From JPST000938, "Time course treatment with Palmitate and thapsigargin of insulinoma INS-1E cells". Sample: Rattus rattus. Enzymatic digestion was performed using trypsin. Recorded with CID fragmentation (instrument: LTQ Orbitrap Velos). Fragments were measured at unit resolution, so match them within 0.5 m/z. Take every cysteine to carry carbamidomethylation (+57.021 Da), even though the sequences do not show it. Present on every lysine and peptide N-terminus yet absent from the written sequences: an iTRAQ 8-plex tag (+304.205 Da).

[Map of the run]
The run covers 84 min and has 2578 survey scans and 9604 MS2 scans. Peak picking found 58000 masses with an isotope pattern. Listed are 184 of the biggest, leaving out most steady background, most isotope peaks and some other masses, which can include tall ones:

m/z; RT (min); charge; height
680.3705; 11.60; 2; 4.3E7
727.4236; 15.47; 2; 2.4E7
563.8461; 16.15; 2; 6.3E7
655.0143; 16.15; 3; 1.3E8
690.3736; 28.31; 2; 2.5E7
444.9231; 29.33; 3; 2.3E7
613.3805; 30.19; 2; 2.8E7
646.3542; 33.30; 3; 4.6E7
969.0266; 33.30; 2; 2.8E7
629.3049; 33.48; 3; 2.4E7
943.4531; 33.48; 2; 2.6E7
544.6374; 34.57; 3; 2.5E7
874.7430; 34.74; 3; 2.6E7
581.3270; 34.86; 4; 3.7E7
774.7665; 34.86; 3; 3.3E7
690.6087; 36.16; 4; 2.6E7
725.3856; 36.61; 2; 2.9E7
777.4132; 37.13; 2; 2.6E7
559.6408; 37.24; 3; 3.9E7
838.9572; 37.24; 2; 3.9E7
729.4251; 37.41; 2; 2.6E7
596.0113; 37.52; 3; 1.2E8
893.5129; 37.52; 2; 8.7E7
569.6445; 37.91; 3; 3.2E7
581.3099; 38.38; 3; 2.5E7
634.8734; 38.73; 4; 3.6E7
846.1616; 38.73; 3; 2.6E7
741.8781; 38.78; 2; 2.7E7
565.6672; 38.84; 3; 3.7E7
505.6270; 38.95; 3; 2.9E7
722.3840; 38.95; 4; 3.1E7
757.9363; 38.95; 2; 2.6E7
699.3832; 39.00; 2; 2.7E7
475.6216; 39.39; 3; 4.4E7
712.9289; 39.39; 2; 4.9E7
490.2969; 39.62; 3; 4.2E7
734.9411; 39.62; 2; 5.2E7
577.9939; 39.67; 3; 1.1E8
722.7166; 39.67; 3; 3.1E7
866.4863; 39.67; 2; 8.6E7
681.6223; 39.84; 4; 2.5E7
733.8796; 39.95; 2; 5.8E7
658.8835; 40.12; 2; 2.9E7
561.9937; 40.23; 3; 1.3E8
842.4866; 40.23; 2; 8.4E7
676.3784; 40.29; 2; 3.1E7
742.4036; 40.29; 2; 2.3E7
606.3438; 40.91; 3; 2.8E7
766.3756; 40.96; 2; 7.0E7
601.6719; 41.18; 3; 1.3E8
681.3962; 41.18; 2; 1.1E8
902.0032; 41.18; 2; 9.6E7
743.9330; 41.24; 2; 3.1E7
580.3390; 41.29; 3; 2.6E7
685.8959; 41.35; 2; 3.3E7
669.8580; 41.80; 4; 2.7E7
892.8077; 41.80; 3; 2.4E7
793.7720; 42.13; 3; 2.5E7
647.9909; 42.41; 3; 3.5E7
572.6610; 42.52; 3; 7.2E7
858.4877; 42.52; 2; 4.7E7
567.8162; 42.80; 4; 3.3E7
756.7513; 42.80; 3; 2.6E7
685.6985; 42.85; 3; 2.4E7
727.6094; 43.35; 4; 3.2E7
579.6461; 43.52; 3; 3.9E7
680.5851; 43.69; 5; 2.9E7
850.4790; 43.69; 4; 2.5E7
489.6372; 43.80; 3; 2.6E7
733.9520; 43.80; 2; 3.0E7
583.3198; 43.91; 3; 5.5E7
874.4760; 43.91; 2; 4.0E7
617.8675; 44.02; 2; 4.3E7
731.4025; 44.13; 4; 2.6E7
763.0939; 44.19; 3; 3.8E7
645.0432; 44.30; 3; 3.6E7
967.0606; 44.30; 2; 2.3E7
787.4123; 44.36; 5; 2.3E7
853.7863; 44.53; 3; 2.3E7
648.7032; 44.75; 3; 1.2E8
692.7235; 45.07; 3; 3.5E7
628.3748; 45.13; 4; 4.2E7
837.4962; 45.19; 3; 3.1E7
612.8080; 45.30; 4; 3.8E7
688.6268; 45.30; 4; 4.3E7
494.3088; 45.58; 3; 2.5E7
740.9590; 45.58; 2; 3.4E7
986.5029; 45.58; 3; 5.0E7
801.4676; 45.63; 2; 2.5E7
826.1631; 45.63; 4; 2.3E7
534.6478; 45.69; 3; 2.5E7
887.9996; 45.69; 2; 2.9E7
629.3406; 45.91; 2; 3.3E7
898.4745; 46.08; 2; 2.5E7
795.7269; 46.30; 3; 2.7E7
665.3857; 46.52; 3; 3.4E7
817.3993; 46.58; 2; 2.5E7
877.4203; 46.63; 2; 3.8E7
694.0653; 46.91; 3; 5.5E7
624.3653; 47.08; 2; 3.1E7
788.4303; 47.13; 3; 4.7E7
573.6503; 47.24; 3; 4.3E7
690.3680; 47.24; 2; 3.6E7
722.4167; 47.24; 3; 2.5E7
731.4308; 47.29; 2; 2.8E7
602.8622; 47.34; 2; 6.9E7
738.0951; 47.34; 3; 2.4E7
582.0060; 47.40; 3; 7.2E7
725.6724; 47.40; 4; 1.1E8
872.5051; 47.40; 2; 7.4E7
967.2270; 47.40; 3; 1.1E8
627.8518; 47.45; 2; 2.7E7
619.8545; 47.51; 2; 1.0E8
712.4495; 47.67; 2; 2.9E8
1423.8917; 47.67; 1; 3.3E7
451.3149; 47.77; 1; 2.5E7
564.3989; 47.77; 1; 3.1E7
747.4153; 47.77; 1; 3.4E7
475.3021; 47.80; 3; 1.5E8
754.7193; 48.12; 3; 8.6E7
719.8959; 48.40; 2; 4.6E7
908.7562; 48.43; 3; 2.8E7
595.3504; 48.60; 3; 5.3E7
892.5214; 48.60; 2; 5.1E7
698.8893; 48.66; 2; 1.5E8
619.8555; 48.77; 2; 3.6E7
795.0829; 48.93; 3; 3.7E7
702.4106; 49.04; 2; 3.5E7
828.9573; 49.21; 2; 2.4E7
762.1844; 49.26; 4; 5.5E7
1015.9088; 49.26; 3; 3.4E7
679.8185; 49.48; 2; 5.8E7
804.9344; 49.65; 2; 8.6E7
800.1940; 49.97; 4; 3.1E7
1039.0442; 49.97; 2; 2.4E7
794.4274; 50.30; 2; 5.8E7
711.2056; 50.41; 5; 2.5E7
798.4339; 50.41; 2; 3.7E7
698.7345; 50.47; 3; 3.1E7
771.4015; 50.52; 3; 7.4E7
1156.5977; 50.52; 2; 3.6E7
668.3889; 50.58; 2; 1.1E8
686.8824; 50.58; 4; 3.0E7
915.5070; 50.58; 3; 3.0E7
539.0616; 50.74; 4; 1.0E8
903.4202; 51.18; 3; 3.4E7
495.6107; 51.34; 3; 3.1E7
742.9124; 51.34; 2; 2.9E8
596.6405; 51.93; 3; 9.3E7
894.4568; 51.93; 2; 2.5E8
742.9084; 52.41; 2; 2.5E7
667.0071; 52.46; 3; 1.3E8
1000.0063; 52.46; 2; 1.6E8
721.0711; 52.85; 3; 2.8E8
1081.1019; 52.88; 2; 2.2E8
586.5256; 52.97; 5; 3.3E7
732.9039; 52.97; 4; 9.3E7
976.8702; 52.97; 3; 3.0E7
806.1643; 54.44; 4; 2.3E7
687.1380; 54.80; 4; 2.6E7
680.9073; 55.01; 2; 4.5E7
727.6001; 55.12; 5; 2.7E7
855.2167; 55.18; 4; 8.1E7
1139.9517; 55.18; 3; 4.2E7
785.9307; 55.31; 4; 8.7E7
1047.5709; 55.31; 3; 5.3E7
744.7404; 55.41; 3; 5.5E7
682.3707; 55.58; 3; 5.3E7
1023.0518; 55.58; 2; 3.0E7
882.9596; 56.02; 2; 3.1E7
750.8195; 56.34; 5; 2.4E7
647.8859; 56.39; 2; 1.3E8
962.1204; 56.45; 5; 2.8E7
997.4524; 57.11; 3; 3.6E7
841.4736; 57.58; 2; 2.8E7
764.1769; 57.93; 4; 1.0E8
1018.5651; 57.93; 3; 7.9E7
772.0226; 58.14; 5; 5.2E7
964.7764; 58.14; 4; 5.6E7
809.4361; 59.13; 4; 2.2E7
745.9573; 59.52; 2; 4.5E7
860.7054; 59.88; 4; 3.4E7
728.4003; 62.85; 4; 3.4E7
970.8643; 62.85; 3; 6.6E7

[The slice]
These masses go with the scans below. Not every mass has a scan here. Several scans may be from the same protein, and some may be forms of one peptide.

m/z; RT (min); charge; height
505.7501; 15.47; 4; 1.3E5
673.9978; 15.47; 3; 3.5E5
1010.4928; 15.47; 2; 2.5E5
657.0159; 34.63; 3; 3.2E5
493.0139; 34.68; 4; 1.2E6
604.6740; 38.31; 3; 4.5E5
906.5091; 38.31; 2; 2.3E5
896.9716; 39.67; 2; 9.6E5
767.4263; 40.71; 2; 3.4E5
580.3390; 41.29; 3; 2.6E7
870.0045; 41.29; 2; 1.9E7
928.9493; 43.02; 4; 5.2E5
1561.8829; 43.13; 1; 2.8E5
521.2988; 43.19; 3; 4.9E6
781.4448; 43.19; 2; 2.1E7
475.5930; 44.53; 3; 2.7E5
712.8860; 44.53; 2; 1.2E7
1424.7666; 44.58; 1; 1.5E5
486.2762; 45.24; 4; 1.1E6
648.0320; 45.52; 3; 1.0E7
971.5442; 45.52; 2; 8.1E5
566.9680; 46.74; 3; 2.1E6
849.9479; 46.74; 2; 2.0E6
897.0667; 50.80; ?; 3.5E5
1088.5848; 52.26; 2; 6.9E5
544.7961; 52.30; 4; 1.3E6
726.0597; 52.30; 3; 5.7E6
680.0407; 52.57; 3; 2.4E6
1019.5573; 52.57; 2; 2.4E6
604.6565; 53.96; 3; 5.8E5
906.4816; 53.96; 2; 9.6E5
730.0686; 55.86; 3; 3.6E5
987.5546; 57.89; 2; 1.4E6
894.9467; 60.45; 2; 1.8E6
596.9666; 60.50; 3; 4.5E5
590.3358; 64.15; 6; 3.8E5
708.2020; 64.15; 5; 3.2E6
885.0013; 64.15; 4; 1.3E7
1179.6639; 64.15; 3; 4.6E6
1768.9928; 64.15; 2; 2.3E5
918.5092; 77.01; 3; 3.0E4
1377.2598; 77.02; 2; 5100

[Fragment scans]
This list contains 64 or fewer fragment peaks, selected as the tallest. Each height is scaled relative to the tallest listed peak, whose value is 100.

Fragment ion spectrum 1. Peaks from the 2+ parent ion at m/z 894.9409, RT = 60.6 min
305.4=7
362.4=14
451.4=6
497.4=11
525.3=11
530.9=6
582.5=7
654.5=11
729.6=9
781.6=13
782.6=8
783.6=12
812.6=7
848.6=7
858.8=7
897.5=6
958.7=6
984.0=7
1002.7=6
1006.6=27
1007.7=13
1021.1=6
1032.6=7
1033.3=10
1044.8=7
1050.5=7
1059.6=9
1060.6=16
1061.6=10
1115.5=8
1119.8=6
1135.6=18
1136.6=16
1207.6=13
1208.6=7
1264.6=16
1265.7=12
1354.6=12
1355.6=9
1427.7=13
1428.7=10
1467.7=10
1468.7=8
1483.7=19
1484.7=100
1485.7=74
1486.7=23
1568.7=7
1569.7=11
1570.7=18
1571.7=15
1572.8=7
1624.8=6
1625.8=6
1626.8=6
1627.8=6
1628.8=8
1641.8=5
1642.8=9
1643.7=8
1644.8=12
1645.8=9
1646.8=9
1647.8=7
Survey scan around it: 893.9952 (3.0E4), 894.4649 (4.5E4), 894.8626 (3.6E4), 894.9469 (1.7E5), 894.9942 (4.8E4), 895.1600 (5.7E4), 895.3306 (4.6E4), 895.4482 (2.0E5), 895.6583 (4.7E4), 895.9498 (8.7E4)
What it could be:
* GYEENYFFIFR [90%]
Protein: RNA polymerase II-associated factor 1 homolog (Paf1, Q4V886, Rattus norvegicus)
Ion assignments:
mz,ion
305.4,y2-NH3
362.4,b1
497.4,a2
525.3,b2
582.5,y4
654.5,b3
729.6,y5
783.6,b4
897.5,b5
1006.6,y7
1007.7,y7 M+1
1032.6,a6
1060.6,b6
1061.6,b6 M+1
1135.6,y8
1207.6,b7
1208.6,b7 M+1
1264.6,y9
1265.7,y9 M+1
1354.6,b8
1355.6,b8 M+1
1427.7,y10
1428.7,y10 M+1
1467.7,b9
1468.7,b9 M+1

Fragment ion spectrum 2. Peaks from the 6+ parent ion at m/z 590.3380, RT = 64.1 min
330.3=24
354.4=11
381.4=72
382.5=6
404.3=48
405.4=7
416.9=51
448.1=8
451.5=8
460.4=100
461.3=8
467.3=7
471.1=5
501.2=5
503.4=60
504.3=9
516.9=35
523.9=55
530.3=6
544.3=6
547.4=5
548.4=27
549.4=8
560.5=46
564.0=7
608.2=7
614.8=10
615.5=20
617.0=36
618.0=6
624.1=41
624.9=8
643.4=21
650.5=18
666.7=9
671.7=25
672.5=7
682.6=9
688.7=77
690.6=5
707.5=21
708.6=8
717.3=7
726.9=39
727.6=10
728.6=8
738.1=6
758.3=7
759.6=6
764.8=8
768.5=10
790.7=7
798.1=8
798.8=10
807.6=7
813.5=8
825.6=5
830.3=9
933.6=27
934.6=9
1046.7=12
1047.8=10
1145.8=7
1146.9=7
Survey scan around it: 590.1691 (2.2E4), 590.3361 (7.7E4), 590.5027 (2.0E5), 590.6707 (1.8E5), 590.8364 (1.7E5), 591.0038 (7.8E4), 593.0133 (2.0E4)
What it could be:
* VVFGPELVTLDPEEQFTVLSLSAGRPK [99%]
Protein: Major vault protein (Mvp, Q62667, Rattus norvegicus)
Ion assignments:
mz,ion
354.4,b4²⁺
381.4,y4²⁺
404.3,b1
405.4,b1 M+1
416.9,y5²⁺
460.4,y6²⁺
503.4,b2
504.3,b2 M+1
516.9,y7²⁺
523.9,b7²⁺
530.3,y2-H2O
548.4,y2
549.4,y2 M+1
560.5,y8²⁺
617.0,y9²⁺
624.1,b9²⁺
650.5,b3
666.7,y10²⁺
688.7,y16³⁺
707.5,b4
708.6,b4 M+1
726.9,y17³⁺
764.8,y18³⁺
790.7,y12²⁺
933.6,b6
934.6,b6 M+1
1046.7,b7
1145.8,b8

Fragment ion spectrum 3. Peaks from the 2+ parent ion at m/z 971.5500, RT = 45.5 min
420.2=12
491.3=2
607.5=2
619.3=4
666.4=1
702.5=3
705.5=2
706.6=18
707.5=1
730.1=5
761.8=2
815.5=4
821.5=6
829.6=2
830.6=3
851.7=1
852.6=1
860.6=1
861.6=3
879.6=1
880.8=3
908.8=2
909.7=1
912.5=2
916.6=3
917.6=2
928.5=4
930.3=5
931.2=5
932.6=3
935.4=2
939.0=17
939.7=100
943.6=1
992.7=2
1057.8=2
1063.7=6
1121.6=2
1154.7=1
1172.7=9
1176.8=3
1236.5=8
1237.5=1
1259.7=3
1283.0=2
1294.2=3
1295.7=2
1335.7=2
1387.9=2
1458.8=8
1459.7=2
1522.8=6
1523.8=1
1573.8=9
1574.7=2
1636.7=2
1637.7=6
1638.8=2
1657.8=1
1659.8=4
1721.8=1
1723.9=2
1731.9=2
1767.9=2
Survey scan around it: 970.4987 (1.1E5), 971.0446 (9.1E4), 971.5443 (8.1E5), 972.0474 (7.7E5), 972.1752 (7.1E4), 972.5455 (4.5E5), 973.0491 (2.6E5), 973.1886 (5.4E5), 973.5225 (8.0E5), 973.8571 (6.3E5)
What it could be:
* DAQM[Oxidation]LIEDVKR [99%]
Protein: SPT6 homolog, histone chaperone and transcription elongation factor (Supt6h, F1LR36, Rattus norvegicus)
Ion assignments:
mz,ion
420.2,b1
491.3,b2
619.3,b3
706.6,y3
707.5,y3 M+1
821.5,y4
861.6,b5-H2O
932.6,y5-H2O
1063.7,y6
1121.6,b7
1176.8,y7
1335.7,b9
1522.8,y10
1523.8,y10 M+1

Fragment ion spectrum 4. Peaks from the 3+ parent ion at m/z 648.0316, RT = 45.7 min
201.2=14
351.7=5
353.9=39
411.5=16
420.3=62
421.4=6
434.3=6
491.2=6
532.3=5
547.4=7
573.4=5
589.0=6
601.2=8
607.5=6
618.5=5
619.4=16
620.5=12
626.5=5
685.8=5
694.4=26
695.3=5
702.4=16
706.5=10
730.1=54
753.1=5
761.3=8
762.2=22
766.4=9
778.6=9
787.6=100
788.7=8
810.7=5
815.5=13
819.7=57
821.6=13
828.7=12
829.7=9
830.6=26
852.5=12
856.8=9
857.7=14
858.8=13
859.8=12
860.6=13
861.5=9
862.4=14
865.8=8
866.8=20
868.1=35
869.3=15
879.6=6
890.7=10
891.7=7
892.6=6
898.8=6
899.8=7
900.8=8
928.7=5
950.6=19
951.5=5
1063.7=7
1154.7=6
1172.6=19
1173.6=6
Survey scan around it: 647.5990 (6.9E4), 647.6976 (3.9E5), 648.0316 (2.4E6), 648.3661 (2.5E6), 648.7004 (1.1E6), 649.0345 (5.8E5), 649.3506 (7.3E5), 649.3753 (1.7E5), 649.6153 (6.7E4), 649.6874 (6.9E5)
Same neutral mass as scan 3, in a different charge state and at about the same time. Recurring here: scan 3's b1, b2, b3, y3, y4 and y6.
What it could be:
* DAQM[Oxidation]LIEDVKR [99%]
Protein: SPT6 homolog, histone chaperone and transcription elongation factor (Supt6h, F1LR36, Rattus norvegicus)
Ion assignments:
mz,ion
353.9,y3²⁺
411.5,y4²⁺
420.3,b1
421.4,b1 M+1
491.2,b2
532.3,y6²⁺
589.0,y7²⁺
607.5,y2
619.4,b3
706.5,y3
753.1,y10-H2O²⁺
762.2,y10²⁺
766.4,b4
821.6,y4
879.6,b5
950.6,y5
951.5,y5 M+1
1063.7,y6

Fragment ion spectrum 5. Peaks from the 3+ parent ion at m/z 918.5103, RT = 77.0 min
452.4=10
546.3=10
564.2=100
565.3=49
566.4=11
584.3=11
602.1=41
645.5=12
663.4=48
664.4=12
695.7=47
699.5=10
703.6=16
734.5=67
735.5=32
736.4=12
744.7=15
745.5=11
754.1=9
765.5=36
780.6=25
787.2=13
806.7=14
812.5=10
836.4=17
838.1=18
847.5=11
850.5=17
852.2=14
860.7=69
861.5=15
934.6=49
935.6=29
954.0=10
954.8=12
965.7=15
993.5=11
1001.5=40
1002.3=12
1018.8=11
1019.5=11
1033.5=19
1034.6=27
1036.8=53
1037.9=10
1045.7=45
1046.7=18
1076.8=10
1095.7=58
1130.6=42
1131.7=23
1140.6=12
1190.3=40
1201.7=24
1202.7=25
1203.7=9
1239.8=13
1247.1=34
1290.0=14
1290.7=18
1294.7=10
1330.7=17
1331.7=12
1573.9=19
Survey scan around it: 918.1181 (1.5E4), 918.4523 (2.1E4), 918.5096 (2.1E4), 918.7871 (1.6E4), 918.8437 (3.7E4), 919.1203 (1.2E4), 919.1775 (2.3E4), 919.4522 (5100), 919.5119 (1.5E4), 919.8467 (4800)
What it could be:
* GVFVVGAVEQVVASAAEAYQVLSR [90%]
Protein: Kinesin-like protein KIF15 (Kif15, Q7TSP2, Rattus norvegicus)
Ion assignments:
mz,ion
584.3,y5-H2O
602.1,y5
765.5,y6
780.6,b13²⁺
806.7,b5
836.4,y7
850.5,b15-H2O²⁺
934.6,b7
935.6,b7 M+1
965.7,y8 or y19-H2O²⁺
1033.5,b8
1036.8,y9
1037.9,y9 M+1
1076.8,b19²⁺
1140.6,b20²⁺
1190.3,b21²⁺
1247.1,b22²⁺
1290.7,b10

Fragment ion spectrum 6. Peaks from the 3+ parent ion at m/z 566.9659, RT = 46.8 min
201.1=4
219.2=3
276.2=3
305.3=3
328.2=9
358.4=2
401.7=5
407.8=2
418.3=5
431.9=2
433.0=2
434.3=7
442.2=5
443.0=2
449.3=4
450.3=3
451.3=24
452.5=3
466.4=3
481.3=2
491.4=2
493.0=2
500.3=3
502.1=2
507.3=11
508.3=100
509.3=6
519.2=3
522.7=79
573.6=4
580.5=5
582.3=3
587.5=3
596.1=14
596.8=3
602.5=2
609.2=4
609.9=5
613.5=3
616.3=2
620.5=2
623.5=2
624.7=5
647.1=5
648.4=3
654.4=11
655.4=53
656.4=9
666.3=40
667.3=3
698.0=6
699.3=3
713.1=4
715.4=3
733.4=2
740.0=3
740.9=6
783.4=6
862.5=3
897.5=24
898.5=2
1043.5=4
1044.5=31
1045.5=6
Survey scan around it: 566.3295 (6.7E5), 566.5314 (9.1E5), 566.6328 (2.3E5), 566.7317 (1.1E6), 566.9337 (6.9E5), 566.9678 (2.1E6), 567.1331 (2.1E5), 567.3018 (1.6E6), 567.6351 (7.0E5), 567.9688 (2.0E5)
What it could be:
* EGYENFFGK [99%]
Protein: 5'-nucleotidase (Nt5c3a, A6K122, Rattus norvegicus)
Ion assignments:
mz,ion
328.2,y3²⁺
401.7,y4²⁺
451.3,y1
452.5,y1 M+1
508.3,y2
509.3,y2 M+1
522.7,b6²⁺
596.1,b7²⁺ or y7-H2O²⁺
654.4,b3
655.4,y3
656.4,y3 M+1
783.4,b4
897.5,b5
898.5,b5 M+1
1044.5,b6

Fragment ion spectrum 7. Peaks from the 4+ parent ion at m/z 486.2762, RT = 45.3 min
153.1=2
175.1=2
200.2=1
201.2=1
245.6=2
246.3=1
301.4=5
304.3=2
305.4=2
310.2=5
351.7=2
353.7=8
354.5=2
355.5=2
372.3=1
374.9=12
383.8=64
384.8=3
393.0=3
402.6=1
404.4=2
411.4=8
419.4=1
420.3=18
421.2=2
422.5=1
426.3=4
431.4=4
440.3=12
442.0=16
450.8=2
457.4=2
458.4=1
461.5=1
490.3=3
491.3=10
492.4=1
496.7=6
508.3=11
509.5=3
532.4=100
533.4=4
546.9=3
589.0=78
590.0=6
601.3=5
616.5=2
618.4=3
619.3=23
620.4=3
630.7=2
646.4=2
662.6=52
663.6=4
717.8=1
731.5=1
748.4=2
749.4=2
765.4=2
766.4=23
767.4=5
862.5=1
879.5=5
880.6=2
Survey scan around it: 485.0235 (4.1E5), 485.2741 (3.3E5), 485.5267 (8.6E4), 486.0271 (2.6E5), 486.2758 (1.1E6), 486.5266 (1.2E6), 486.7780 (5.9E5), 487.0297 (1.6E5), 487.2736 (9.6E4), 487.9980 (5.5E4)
Same neutral mass as scan 4, in a different charge state and at about the same time. The peaks in common include that scan's b2, b3, b4, b5, y3²⁺, y4²⁺, y6²⁺ and y7²⁺.
What it could be:
* DAQM[Oxidation]LIEDVKR [99%]
Protein: SPT6 homolog, histone chaperone and transcription elongation factor (Supt6h, F1LR36, Rattus norvegicus)
Ion assignments:
mz,ion
175.1,y1
353.7,y3²⁺
383.8,b4²⁺
411.4,y4²⁺
420.3,b1
421.2,b1 M+1
431.4,b5-H2O²⁺
440.3,b5²⁺
442.0,y8³⁺
491.3,b2
492.4,b2 M+1
508.3,y10³⁺
532.4,y6²⁺
589.0,y7²⁺
601.3,b3-H2O
619.3,b3
620.4,b3 M+1
662.6,y8²⁺
748.4,b4-H2O
749.4,b4-NH3
766.4,b4
767.4,b4 M+1
879.5,b5
880.6,b5 M+1

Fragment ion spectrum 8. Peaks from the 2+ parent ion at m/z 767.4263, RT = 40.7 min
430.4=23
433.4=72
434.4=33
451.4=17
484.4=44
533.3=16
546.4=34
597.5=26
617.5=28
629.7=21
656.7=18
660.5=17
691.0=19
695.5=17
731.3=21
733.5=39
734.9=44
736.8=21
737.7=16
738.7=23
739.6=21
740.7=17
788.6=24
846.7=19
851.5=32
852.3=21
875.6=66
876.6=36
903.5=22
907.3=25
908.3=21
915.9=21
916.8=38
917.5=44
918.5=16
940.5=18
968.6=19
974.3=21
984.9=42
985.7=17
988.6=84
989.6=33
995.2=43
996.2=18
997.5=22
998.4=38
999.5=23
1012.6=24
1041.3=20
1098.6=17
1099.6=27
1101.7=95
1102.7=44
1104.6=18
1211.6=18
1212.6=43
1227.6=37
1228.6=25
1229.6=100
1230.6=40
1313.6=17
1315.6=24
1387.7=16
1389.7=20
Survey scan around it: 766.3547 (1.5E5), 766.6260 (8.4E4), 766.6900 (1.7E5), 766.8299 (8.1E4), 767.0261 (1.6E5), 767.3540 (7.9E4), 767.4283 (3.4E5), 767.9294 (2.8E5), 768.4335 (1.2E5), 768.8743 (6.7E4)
What it could be:
* QLAEQTEALAR [98%]
Protein: E3 ubiquitin-protein ligase TRIM35 (Trim35, Q5RKG6, Rattus norvegicus)
Ion assignments:
mz,ion
430.4,y4
433.4,b1
546.4,b2
617.5,b3
660.5,y6
788.6,y7
917.5,y8
918.5,y8 M+1
988.6,y9
989.6,y9 M+1
1101.7,y10
1102.7,y10 M+1
1104.6,b7

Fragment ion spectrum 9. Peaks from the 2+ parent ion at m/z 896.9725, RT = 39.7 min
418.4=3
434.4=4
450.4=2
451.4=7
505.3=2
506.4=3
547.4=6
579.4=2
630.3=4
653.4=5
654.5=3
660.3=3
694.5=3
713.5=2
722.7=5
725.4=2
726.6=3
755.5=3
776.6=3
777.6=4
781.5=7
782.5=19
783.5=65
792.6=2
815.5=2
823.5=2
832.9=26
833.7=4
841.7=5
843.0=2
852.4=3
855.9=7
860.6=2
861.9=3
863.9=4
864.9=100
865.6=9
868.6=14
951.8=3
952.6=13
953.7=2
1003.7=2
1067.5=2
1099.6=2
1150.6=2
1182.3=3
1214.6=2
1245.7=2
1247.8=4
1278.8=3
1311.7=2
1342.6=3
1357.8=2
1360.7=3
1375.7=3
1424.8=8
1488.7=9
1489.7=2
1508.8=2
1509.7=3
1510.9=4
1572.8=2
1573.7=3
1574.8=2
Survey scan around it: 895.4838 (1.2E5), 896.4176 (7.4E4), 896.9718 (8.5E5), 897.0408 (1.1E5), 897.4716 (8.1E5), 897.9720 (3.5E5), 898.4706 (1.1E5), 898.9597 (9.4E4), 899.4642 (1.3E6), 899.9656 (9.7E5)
What it could be:
* LEM[Oxidation]M[Oxidation]PEFQK [45%]
* IEM[Oxidation]M[Oxidation]PEFQK [45%]
Protein: 5'-nucleotidase (Nt5c3a, A6K122, Rattus norvegicus)
Ion assignments for the leading candidate:
mz,ion
418.4,b1
434.4,y1-NH3
451.4,y1
547.4,b2
579.4,y2
694.5,b3
726.6,y3
823.5,b4-H2O
952.6,y5
953.7,y5 M+1
1067.5,b6
1214.6,b7
1342.6,b8
1375.7,y8

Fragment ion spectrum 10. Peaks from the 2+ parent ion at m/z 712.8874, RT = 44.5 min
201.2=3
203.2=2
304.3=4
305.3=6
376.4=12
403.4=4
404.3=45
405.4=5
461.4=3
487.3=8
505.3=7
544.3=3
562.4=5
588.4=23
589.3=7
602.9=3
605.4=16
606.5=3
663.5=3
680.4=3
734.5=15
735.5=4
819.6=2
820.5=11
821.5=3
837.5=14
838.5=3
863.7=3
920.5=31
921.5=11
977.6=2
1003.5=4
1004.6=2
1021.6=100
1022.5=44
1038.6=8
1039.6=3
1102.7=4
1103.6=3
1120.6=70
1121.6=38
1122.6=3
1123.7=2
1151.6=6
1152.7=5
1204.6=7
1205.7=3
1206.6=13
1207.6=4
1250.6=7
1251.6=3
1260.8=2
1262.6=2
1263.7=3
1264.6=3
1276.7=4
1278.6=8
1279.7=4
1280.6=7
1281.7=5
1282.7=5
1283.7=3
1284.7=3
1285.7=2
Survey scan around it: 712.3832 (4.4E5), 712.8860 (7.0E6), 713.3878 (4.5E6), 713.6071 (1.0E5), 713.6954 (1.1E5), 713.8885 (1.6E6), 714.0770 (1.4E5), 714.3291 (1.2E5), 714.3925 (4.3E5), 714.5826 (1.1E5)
What it could be:
* VTGEEW[Dioxidation]LVR [90%]
Protein: Major vault protein (Mvp, Q62667, Rattus norvegicus)
Ion assignments:
mz,ion
376.4,a1
404.3,b1
405.4,b1 M+1
487.3,b2-H2O
505.3,b2
544.3,b3-H2O
562.4,b3
588.4,y4-NH3
589.3,y4-NH3 M+1
605.4,y4
606.5,y4 M+1
734.5,y5
735.5,y5 M+1
820.5,b5
821.5,b5 M+1
920.5,y7
921.5,y7 M+1
1003.5,y8-H2O
1021.6,y8
1022.5,y8 M+1
1038.6,b6
1039.6,b6 M+1
1151.6,b7
1152.7,b7 M+1
1250.6,b8
1251.6,b8 M+1

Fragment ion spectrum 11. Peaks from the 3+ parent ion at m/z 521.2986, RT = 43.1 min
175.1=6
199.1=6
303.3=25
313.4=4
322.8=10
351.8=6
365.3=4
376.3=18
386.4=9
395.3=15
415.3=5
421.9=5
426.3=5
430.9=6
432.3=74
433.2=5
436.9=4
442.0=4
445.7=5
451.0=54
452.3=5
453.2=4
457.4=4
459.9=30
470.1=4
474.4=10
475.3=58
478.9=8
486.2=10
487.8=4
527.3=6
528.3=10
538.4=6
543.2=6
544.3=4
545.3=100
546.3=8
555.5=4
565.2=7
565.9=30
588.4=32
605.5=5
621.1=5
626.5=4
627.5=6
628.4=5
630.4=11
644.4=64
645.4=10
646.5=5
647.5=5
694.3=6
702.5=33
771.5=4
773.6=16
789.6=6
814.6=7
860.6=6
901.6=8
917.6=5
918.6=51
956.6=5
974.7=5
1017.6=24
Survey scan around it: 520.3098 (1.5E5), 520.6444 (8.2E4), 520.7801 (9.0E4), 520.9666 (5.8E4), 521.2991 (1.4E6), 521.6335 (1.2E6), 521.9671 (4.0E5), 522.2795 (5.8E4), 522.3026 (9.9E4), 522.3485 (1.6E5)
What it could be:
* AVLNSEVLEQR [99%]
Protein: Shootin-1 (Shtn1, A0MZ67, Rattus norvegicus)
Ion assignments:
mz,ion
175.1,y1
303.3,y2
322.8,y5²⁺
376.3,b1
386.4,b5-H2O²⁺
395.3,b5²⁺
415.3,y3-NH3
430.9,y7²⁺
432.3,y3
433.2,y3 M+1
451.0,b6-H2O²⁺
457.4,b2-H2O
459.9,b6²⁺
475.3,b2
487.8,y8²⁺
528.3,y4-NH3
545.3,y4
546.3,y4 M+1
565.9,b8²⁺
588.4,b3
630.4,b9²⁺
644.4,y5
645.4,y5 M+1
702.5,b4
771.5,b5-H2O
773.6,y6
789.6,b5
860.6,y7
918.6,b6
1017.6,b7

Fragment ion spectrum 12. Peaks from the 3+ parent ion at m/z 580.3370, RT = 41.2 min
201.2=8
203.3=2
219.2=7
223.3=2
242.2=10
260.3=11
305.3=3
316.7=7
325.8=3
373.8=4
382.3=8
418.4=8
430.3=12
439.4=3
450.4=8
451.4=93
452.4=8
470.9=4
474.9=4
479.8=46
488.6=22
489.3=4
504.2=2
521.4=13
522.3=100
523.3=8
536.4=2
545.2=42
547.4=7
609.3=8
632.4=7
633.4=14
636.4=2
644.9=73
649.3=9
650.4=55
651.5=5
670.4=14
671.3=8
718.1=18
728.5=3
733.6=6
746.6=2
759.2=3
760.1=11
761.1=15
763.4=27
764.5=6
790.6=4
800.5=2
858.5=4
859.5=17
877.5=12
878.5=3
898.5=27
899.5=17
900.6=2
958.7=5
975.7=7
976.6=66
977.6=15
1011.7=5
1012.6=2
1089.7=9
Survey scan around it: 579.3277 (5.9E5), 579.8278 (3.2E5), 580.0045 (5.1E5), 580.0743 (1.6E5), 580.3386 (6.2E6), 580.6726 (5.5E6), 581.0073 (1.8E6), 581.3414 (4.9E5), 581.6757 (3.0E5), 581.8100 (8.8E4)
What it could be:
* IEGEGSVLQAK [90%]
Protein: Major vault protein (Mvp, Q62667, Rattus norvegicus)
Ion assignments:
mz,ion
325.8,y3²⁺
382.3,y4²⁺
418.4,b1
430.3,b6-H2O²⁺
439.4,b6²⁺
451.4,y1
452.4,y1 M+1
479.8,b7-H2O²⁺
522.3,y2
523.3,y2 M+1
536.4,b8-H2O²⁺
545.2,b8²⁺
547.4,b2
609.3,b9²⁺
632.4,y3-H2O
633.4,y3-NH3
644.9,b10²⁺
650.4,y3
651.5,y3 M+1
733.6,b4
746.6,y4-NH3
763.4,y4
764.5,y4 M+1
790.6,b5
859.5,b6-H2O
877.5,b6
878.5,b6 M+1
976.6,b7
977.6,b7 M+1
1089.7,b8

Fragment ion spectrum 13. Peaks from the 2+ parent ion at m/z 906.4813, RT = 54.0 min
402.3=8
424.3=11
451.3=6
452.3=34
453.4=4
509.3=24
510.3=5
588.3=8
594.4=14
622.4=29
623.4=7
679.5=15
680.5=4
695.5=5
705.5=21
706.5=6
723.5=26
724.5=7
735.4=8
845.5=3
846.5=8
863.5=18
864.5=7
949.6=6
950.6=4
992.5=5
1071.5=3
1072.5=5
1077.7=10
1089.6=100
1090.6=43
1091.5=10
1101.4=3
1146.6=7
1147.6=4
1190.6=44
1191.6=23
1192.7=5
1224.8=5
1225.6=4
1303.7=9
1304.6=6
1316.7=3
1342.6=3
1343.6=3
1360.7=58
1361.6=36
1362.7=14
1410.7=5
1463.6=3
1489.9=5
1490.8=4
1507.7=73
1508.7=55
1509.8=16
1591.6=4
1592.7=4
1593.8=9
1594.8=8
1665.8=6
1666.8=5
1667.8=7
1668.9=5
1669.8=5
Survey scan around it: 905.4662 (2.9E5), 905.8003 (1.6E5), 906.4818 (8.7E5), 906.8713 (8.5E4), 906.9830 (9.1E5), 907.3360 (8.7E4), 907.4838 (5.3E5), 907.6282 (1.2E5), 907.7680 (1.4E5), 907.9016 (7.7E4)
What it could be:
* FGLTPEQFGENLR [99%]
Protein: SPT6 homolog, histone chaperone and transcription elongation factor (Supt6h, F1LR36, Rattus norvegicus)
Ion assignments:
mz,ion
402.3,y3
424.3,a1
452.3,b1
453.4,b1 M+1
509.3,b2
510.3,b2 M+1
588.3,y5
594.4,a3
622.4,b3
623.4,b3 M+1
695.5,a4
705.5,b4-H2O
706.5,b4-H2O M+1
723.5,b4
724.5,b4 M+1
735.4,y6
845.5,y7-H2O
846.5,y7-NH3
863.5,y7
864.5,y7 M+1
949.6,b6
950.6,b6 M+1
992.5,y8
1071.5,y9-H2O
1072.5,y9-NH3
1077.7,b7
1089.6,y9
1090.6,y9 M+1
1190.6,y10
1191.6,y10 M+1
1224.8,b8
1225.6,b8 M+1
1303.7,y11
1304.6,y11 M+1
1342.6,y12-H2O
1343.6,y12-NH3
1360.7,y12
1361.6,y12 M+1
1410.7,b10
1507.7,b11-NH3
1508.7,b11-NH3 M+1

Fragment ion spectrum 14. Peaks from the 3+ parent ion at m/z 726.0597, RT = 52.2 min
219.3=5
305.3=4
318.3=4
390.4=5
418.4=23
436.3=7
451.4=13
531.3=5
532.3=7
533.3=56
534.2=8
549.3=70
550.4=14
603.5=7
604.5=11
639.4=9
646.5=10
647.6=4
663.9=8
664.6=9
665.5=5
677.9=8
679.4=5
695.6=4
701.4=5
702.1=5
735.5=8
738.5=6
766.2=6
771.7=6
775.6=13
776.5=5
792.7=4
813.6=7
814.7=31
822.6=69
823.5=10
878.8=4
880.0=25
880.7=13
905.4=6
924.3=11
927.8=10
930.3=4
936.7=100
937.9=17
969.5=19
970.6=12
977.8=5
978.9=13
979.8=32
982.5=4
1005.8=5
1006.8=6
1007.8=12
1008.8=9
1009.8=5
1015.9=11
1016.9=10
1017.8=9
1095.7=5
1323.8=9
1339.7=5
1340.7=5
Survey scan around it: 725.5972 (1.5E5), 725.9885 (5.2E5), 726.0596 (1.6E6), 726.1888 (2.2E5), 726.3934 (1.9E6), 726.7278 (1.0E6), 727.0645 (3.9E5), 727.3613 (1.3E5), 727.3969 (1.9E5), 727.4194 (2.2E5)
What it could be:
* IDIEKFSADLTCR [90%]
Protein: SPT6 homolog, histone chaperone and transcription elongation factor (Supt6h, F1LR36, Rattus norvegicus)
Ion assignments:
mz,ion
318.3,y2-NH3
390.4,a1
418.4,b1
436.3,y3
531.3,y4-H2O
532.3,y4-NH3
533.3,b2
534.2,b2 M+1
549.3,y4
550.4,y4 M+1
604.5,b5²⁺
646.5,b3
647.6,b3 M+1
664.6,y5
701.4,y9²⁺
735.5,y6
766.2,y10²⁺
775.6,b4
776.5,b4 M+1
813.6,y11-H2O²⁺
814.7,b9²⁺
822.6,y11²⁺ or y7
880.0,y12²⁺
969.5,y8
970.6,y8 M+1

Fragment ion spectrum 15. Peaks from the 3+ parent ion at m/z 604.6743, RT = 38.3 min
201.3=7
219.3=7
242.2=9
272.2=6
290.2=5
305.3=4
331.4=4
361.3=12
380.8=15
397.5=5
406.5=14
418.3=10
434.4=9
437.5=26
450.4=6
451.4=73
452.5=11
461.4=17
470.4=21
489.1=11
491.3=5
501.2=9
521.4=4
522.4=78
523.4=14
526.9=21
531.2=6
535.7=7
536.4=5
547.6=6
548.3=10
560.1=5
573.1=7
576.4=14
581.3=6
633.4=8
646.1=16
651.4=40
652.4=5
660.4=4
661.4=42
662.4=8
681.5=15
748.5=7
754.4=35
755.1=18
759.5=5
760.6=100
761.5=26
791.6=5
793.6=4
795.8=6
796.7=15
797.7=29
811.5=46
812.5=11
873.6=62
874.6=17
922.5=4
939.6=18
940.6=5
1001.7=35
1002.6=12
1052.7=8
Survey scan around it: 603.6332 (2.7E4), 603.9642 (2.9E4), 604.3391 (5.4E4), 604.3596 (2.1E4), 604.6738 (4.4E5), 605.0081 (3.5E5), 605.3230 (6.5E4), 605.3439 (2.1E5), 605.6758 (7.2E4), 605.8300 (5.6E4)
What it could be:
* ENIVIQCEAK [99%]
Protein: Neuronal cell adhesion molecule (Nrcam, P97686, Rattus norvegicus)
Ion assignments:
mz,ion
380.8,b4²⁺
406.5,y4²⁺
434.4,b1 or y1-NH3
437.5,b5²⁺
451.4,y1
452.5,y1 M+1
461.4,y5-H2O²⁺
470.4,y5²⁺
522.4,y2
523.4,y2 M+1
526.9,y6²⁺
548.3,b2
576.4,y7²⁺
581.3,b7²⁺
646.1,b8²⁺
651.4,y3
652.4,y3 M+1
661.4,b3
662.4,b3 M+1
681.5,b9²⁺
760.6,b4
761.5,b4 M+1
793.6,y4-H2O
811.5,y4
812.5,y4 M+1
873.6,b5
874.6,b5 M+1
922.5,y5-NH3
939.6,y5
940.6,y5 M+1
1001.7,b6
1002.6,b6 M+1
1052.7,y6

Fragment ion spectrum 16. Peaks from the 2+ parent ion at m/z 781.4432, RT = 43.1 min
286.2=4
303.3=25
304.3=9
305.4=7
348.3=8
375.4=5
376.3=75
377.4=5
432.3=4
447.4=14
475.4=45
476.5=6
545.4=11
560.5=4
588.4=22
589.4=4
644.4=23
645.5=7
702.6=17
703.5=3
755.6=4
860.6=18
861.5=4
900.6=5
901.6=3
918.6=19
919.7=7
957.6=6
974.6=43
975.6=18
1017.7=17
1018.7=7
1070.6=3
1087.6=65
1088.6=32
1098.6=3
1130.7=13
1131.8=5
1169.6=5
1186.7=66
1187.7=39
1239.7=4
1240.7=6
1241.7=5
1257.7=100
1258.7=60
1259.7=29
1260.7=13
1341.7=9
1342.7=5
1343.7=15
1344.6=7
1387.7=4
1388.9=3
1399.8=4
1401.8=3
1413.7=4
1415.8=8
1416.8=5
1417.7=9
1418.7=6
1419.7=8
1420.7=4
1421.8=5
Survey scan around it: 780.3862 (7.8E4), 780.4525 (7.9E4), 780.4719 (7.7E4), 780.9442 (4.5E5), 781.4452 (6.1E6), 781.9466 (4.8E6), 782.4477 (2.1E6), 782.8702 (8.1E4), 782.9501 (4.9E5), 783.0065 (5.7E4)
Same neutral mass as scan 11, at another charge and at about the same time. Recurring here: that scan's b4, b6, b7, y2, y3, y4, y5 and y7.
What it could be:
* AVLNSEVLEQR [99%]
Protein: Shootin-1 (Shtn1, A0MZ67, Rattus norvegicus)
Ion assignments:
mz,ion
286.2,y2-NH3
303.3,y2
348.3,a1
376.3,b1
377.4,b1 M+1
432.3,y3
447.4,a2
475.4,b2
476.5,b2 M+1
545.4,y4
560.5,a3
588.4,b3
589.4,b3 M+1
644.4,y5
645.5,y5 M+1
702.6,b4
703.5,b4 M+1
755.6,y6-H2O
860.6,y7
861.5,y7 M+1
900.6,b6-H2O
918.6,b6
919.7,b6 M+1
974.6,y8
975.6,y8 M+1
1017.7,b7
1018.7,b7 M+1
1070.6,y9-NH3
1087.6,y9
1088.6,y9 M+1
1130.7,b8
1131.8,b8 M+1
1169.6,y10-NH3
1186.7,y10
1187.7,y10 M+1
1387.7,b10
1388.9,b10 M+1

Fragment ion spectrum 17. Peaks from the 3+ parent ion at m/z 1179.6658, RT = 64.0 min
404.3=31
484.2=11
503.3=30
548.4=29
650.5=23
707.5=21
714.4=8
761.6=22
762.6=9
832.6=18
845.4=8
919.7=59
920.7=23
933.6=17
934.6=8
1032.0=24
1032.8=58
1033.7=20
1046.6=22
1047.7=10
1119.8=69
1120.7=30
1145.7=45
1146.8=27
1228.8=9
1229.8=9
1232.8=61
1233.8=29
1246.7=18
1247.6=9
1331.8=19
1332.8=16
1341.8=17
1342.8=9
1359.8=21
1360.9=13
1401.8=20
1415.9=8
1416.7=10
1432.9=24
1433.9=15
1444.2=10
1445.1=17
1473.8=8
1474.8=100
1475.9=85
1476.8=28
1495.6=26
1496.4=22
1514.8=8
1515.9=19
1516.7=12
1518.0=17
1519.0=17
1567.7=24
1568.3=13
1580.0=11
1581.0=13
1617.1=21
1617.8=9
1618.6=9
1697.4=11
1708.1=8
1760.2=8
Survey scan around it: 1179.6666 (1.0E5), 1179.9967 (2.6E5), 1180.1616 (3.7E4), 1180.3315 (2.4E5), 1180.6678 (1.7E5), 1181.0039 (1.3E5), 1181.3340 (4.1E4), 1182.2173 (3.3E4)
Same neutral mass as scan 2, in a different charge state and at about the same time. Shared peaks include scan 2's b1, b2, b3, b4, b6, b7, b8 and y2.
What it could be:
* VVFGPELVTLDPEEQFTVLSLSAGRPK [99%]
Protein: Major vault protein (Mvp, Q62667, Rattus norvegicus)
Ion assignments:
mz,ion
404.3,b1
503.3,b2
548.4,y2
650.5,b3
707.5,b4
761.6,y4
762.6,y4 M+1
832.6,y5
845.4,y13-H2O²⁺
919.7,y6
920.7,y6 M+1
933.6,b6
934.6,b6 M+1
1032.0,y16²⁺
1032.8,y7
1033.7,y7 M+1
1046.6,b7
1047.7,b7 M+1
1119.8,y8
1120.7,y8 M+1
1145.7,b8
1146.8,b8 M+1
1228.8,b9-H2O
1232.8,y9
1233.8,y9 M+1
1246.7,b9 or y20²⁺
1331.8,y10
1332.8,y10 M+1
1341.8,b10-H2O
1342.8,b10-H2O M+1
1359.8,b10
1360.9,b10 M+1
1432.9,y11
1433.9,y11 M+1
1444.2,y24²⁺
1474.8,b11
1475.9,b11 M+1
1495.6,b25²⁺
1518.0,y25²⁺
1567.7,y26²⁺
1580.0,y12
1581.0,y12 M+1
1708.1,y13

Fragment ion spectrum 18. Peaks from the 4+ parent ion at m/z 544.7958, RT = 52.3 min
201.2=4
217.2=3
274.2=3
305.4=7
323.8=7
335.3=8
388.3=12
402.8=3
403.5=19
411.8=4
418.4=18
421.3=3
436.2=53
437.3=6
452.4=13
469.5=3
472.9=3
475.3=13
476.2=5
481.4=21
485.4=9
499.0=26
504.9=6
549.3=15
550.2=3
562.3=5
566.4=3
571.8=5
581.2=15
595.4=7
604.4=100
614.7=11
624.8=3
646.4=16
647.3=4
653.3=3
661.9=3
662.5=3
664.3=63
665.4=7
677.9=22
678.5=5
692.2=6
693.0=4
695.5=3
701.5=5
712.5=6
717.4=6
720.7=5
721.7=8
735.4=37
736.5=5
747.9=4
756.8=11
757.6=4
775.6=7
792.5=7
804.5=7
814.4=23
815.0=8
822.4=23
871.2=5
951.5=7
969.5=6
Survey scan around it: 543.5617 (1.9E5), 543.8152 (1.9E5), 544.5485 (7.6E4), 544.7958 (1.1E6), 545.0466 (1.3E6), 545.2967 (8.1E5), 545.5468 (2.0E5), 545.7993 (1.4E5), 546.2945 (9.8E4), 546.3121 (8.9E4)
Same neutral mass as scan 14, at another charge and at about the same time. Recurring here: scan 14's b5²⁺, b9²⁺, y3, y4, y5, y6, y8 and y9²⁺.
What it could be:
* IDIEKFSADLTCR [90%]
Protein: SPT6 homolog, histone chaperone and transcription elongation factor (Supt6h, F1LR36, Rattus norvegicus)
Ion assignments:
mz,ion
335.3,y2
388.3,b4²⁺
411.8,y7²⁺
418.4,b1
436.2,y3
437.3,y3 M+1
485.4,y8²⁺
549.3,y4
550.2,y4 M+1
604.4,b5²⁺
646.4,b3
664.3,y5
665.4,y5 M+1
677.9,b6²⁺
701.5,y9²⁺
717.4,y6-H2O
721.7,b7²⁺
735.4,y6
736.5,y6 M+1
756.8,b8²⁺ or y10-H2O²⁺
775.6,b4
814.4,b9²⁺
822.4,y7
969.5,y8

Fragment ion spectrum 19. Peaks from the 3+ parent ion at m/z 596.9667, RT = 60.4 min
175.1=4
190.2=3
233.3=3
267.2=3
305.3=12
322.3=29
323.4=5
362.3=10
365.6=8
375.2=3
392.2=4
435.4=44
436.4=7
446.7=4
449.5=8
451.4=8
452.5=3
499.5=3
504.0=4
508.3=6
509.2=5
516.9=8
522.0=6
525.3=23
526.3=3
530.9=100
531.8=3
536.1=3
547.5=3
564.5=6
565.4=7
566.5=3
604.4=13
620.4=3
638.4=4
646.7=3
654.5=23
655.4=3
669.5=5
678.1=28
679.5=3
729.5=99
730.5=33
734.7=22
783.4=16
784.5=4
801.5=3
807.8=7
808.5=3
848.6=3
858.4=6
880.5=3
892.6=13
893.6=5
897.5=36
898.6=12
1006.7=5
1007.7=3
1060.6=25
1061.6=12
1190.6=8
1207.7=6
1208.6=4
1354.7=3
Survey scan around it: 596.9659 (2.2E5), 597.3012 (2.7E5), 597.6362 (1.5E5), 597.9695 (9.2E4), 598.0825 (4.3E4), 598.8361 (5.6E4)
The same neutral mass as scan 1, in a different charge state and at about the same time. Recurring here: that scan's b3, b4, b5, b6, b7, b8, y5 and y7.
What it could be:
* GYEENYFFIFR [99%]
Protein: RNA polymerase II-associated factor 1 homolog (Paf1, Q4V886, Rattus norvegicus)
Ion assignments:
mz,ion
175.1,y1
305.3,y2-NH3
322.3,y2
362.3,b1
435.4,y3
436.4,y3 M+1
449.5,b5²⁺
504.0,y7²⁺
525.3,b2
526.3,b2 M+1
530.9,b6²⁺
564.5,y4-H2O
565.4,y4-NH3
566.5,y4-NH3 M+1
604.4,b7²⁺
654.5,b3
655.4,b3 M+1
678.1,b8²⁺
729.5,y5
730.5,y5 M+1
734.7,b9²⁺
783.4,b4
784.5,b4 M+1
880.5,b5-NH3
892.6,y6
893.6,y6 M+1
897.5,b5
898.6,b5 M+1
1006.7,y7
1007.7,y7 M+1
1060.6,b6
1061.6,b6 M+1
1190.6,b7-NH3
1207.7,b7
1208.6,b7 M+1
1354.7,b8

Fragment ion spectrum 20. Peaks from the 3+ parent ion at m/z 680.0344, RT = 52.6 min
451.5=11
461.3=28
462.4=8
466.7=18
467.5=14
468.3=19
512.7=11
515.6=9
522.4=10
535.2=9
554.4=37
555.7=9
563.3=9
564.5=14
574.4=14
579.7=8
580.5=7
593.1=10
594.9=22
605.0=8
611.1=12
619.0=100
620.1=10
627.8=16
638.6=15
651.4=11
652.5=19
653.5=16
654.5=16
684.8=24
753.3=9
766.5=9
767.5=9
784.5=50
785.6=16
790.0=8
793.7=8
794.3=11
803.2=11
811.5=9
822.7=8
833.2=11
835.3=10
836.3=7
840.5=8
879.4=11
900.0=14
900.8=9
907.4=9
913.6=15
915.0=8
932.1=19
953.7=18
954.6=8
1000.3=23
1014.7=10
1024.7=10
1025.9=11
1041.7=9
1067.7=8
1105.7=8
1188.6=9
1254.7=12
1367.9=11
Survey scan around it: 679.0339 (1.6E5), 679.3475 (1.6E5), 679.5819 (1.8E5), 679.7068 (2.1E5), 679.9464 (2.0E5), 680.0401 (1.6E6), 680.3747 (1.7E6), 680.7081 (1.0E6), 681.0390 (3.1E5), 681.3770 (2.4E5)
What it could be:
* YVGESLATELPISAQR [90%]
Protein: Germinal-center associated nuclear protein (Mcm3ap, A6JKD0, Rattus norvegicus)
Ion assignments:
mz,ion
461.3,y4
462.4,y4 M+1
468.3,b1
554.4,b8-H2O²⁺
563.3,b8²⁺
574.4,y5
619.0,b9-H2O²⁺
627.8,b9²⁺
784.5,y7
785.6,y7 M+1
833.2,b13²⁺
840.5,b5
913.6,y8
953.7,b6
954.6,b6 M+1
1014.7,y9
1024.7,b7
1067.7,y10-H2O
1254.7,b9
1367.9,b10

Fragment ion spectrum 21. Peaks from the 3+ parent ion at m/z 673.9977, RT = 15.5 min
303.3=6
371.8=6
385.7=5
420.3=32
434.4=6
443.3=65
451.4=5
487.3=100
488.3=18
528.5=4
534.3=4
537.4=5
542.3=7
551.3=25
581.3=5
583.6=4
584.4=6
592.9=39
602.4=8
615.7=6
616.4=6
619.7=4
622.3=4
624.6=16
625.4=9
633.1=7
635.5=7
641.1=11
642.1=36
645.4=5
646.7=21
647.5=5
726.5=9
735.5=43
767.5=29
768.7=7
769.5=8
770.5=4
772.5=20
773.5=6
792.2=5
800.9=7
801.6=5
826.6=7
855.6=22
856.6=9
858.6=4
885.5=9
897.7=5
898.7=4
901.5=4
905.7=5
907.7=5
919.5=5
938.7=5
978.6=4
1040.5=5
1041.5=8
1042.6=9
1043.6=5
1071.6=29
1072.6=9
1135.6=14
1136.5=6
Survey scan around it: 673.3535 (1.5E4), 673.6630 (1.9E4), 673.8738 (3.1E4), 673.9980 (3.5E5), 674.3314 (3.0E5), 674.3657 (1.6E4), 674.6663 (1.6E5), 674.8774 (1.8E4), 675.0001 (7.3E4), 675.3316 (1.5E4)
What it could be:
* DRGHDSEM[Oxidation]IGDLQAR [99%]
Protein: Rho-associated protein kinase 1 (Rock1, Q63644, Rattus norvegicus)
Ion assignments:
mz,ion
420.3,b1
443.3,b5²⁺
487.3,y4
488.3,y4 M+1
551.3,b7²⁺
584.4,y5-H2O
602.4,y5
624.6,b8²⁺
767.5,b11²⁺
772.5,y7
773.5,y7 M+1
800.9,y14²⁺
885.5,b5
901.5,y8-H2O
919.5,y8
1135.6,y10
1136.5,y10 M+1

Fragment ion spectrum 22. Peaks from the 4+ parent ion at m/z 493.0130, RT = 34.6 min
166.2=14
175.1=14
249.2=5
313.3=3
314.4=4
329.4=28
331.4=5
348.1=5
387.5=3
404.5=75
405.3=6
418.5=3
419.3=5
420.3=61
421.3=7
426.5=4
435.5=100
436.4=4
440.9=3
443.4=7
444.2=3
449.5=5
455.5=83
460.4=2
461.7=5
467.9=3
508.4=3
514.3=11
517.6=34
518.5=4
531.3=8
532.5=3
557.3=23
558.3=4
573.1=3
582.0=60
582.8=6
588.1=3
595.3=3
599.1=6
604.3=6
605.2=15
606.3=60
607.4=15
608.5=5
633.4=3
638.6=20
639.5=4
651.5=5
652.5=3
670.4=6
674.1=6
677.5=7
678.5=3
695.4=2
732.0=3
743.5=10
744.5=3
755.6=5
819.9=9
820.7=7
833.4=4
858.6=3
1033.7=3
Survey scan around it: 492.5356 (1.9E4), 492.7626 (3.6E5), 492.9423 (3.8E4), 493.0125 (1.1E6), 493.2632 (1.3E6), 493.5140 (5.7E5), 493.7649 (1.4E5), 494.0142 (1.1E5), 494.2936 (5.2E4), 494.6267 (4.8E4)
What it could be:
* DADATRIDIYAERR [99%]
Protein: MORC family CW-type zinc finger 2 (Morc2, A0A0G2JWF7, Rattus norvegicus)
Ion assignments:
mz,ion
166.2,y2²⁺
175.1,y1
331.4,y2
404.5,y6²⁺
420.3,b1
421.3,b1 M+1
455.5,y11³⁺
460.4,y3
514.3,y4-NH3
517.6,y13³⁺
531.3,y4
532.5,y4 M+1
582.0,b8²⁺
606.3,b3
607.4,b3 M+1
638.6,b9²⁺
755.6,b11²⁺
819.9,b12²⁺

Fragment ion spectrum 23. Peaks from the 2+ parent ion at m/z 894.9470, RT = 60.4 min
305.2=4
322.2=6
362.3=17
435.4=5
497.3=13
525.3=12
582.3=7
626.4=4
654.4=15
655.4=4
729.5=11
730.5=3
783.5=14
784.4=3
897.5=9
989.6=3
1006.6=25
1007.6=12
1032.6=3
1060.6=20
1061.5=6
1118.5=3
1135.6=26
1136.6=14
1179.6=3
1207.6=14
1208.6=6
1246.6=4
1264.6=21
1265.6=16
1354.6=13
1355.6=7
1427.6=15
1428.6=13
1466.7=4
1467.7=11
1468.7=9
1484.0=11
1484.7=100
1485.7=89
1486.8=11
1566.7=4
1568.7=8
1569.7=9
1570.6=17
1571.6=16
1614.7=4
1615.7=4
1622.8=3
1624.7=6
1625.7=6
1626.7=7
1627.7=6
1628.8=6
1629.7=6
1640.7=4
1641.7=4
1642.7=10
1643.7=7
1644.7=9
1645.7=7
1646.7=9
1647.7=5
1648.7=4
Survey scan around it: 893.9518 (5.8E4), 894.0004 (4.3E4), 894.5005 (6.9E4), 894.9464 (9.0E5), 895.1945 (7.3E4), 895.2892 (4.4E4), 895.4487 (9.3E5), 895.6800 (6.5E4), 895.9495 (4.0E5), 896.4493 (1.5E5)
The same neutral mass as scan 19, at another charge and at about the same time. Recurring here: scan 19's b5, b6, b7, b8, y2, y3, y5 and y7.
What it could be:
* GYEENYFFIFR [99%]
Protein: RNA polymerase II-associated factor 1 homolog (Paf1, Q4V886, Rattus norvegicus)
Ion assignments:
mz,ion
305.2,y2-NH3
322.2,y2
362.3,b1
435.4,y3
497.3,a2
525.3,b2
582.3,y4
626.4,a3
654.4,b3
655.4,b3 M+1
729.5,y5
730.5,y5 M+1
783.5,b4
784.4,b4 M+1
897.5,b5
989.6,y7-NH3
1006.6,y7
1007.6,y7 M+1
1032.6,a6
1060.6,b6
1061.5,b6 M+1
1118.5,y8-NH3
1135.6,y8
1136.6,y8 M+1
1179.6,a7
1207.6,b7
1208.6,b7 M+1
1246.6,y9-H2O
1264.6,y9
1265.6,y9 M+1
1354.6,b8
1355.6,b8 M+1
1427.6,y10
1428.6,y10 M+1
1467.7,b9
1468.7,b9 M+1
1614.7,b10
1615.7,b10 M+1

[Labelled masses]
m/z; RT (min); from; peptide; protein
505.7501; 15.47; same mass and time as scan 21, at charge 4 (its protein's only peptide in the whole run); DRGHDSEM[Oxidation]IGDLQAR; Rock1 (rests on one peptide)
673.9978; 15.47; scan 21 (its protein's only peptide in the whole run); DRGHDSEM[Oxidation]IGDLQAR; Rock1 (rests on one peptide)
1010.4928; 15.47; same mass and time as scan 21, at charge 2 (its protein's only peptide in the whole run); DRGHDSEM[Oxidation]IGDLQAR; Rock1 (rests on one peptide)
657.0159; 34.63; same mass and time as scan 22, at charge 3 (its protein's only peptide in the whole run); DADATRIDIYAERR; Morc2 (rests on one peptide)
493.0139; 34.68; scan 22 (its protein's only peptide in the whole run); DADATRIDIYAERR; Morc2 (rests on one peptide)
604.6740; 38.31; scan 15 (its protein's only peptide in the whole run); ENIVIQCEAK; Nrcam (rests on one peptide)
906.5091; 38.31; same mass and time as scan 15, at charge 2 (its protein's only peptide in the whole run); ENIVIQCEAK; Nrcam (rests on one peptide)
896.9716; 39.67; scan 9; LEM[Oxidation]M[Oxidation]PEFQK (I or L uncertain); Nt5c3a
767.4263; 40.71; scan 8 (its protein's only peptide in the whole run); QLAEQTEALAR; Trim35 (rests on one peptide)
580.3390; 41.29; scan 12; IEGEGSVLQAK; Mvp
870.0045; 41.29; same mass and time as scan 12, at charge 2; IEGEGSVLQAK; Mvp
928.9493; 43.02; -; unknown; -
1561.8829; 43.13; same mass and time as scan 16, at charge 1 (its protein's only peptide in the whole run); AVLNSEVLEQR; Shtn1 (rests on one peptide)
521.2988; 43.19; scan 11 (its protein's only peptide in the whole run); AVLNSEVLEQR; Shtn1 (rests on one peptide)
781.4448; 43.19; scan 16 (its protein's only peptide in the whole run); AVLNSEVLEQR; Shtn1 (rests on one peptide)
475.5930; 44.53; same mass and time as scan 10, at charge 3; VTGEEW[Dioxidation]LVR; Mvp
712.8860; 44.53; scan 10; VTGEEW[Dioxidation]LVR; Mvp
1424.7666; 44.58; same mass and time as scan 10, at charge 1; VTGEEW[Dioxidation]LVR; Mvp
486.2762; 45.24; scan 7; DAQM[Oxidation]LIEDVKR; Supt6h
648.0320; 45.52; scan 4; DAQM[Oxidation]LIEDVKR; Supt6h
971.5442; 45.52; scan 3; DAQM[Oxidation]LIEDVKR; Supt6h
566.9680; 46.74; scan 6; EGYENFFGK; Nt5c3a
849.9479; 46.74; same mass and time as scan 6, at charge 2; EGYENFFGK; Nt5c3a
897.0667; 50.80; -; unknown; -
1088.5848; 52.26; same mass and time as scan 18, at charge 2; IDIEKFSADLTCR; Supt6h
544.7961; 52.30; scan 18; IDIEKFSADLTCR; Supt6h
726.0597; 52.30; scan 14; IDIEKFSADLTCR; Supt6h
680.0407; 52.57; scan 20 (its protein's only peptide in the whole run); YVGESLATELPISAQR; Mcm3ap (rests on one peptide)
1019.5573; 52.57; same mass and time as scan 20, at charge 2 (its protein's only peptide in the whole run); YVGESLATELPISAQR; Mcm3ap (rests on one peptide)
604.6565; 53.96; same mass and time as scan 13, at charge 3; FGLTPEQFGENLR; Supt6h
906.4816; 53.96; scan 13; FGLTPEQFGENLR; Supt6h
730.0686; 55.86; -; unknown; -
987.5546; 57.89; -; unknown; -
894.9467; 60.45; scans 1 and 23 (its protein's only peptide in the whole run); GYEENYFFIFR; Paf1 (rests on one peptide)
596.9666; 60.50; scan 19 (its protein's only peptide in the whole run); GYEENYFFIFR; Paf1 (rests on one peptide)
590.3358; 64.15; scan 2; VVFGPELVTLDPEEQFTVLSLSAGRPK; Mvp
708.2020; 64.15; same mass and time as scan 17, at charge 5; VVFGPELVTLDPEEQFTVLSLSAGRPK; Mvp
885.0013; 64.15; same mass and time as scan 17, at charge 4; VVFGPELVTLDPEEQFTVLSLSAGRPK; Mvp
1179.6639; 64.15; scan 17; VVFGPELVTLDPEEQFTVLSLSAGRPK; Mvp
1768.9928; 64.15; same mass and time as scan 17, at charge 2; VVFGPELVTLDPEEQFTVLSLSAGRPK; Mvp
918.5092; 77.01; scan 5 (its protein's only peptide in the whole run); GVFVVGAVEQVVASAAEAYQVLSR; Kif15 (rests on one peptide)
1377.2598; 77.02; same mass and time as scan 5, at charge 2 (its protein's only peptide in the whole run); GVFVVGAVEQVVASAAEAYQVLSR; Kif15 (rests on one peptide)

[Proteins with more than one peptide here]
- Scans 2, 10, 12 and 17: 3 peptides of Major vault protein (Mvp, Q62667, Rattus norvegicus). These scans cover residues 191-199, 480-506 and 735-745 of its 861 residues.
- Scans 3, 4, 7, 13, 14 and 18: 3 peptides of SPT6 homolog, histone chaperone and transcription elongation factor (Supt6h, F1LR36, Rattus norvegicus). These scans cover residues 539-551, 856-866 and 1270-1282 of its 1726 residues.
- Scans 6 and 9: 2 peptides of 5'-nucleotidase (Nt5c3a, A6K122, Rattus norvegicus). These scans cover residues 10-18 and 144-152 of its 297 residues.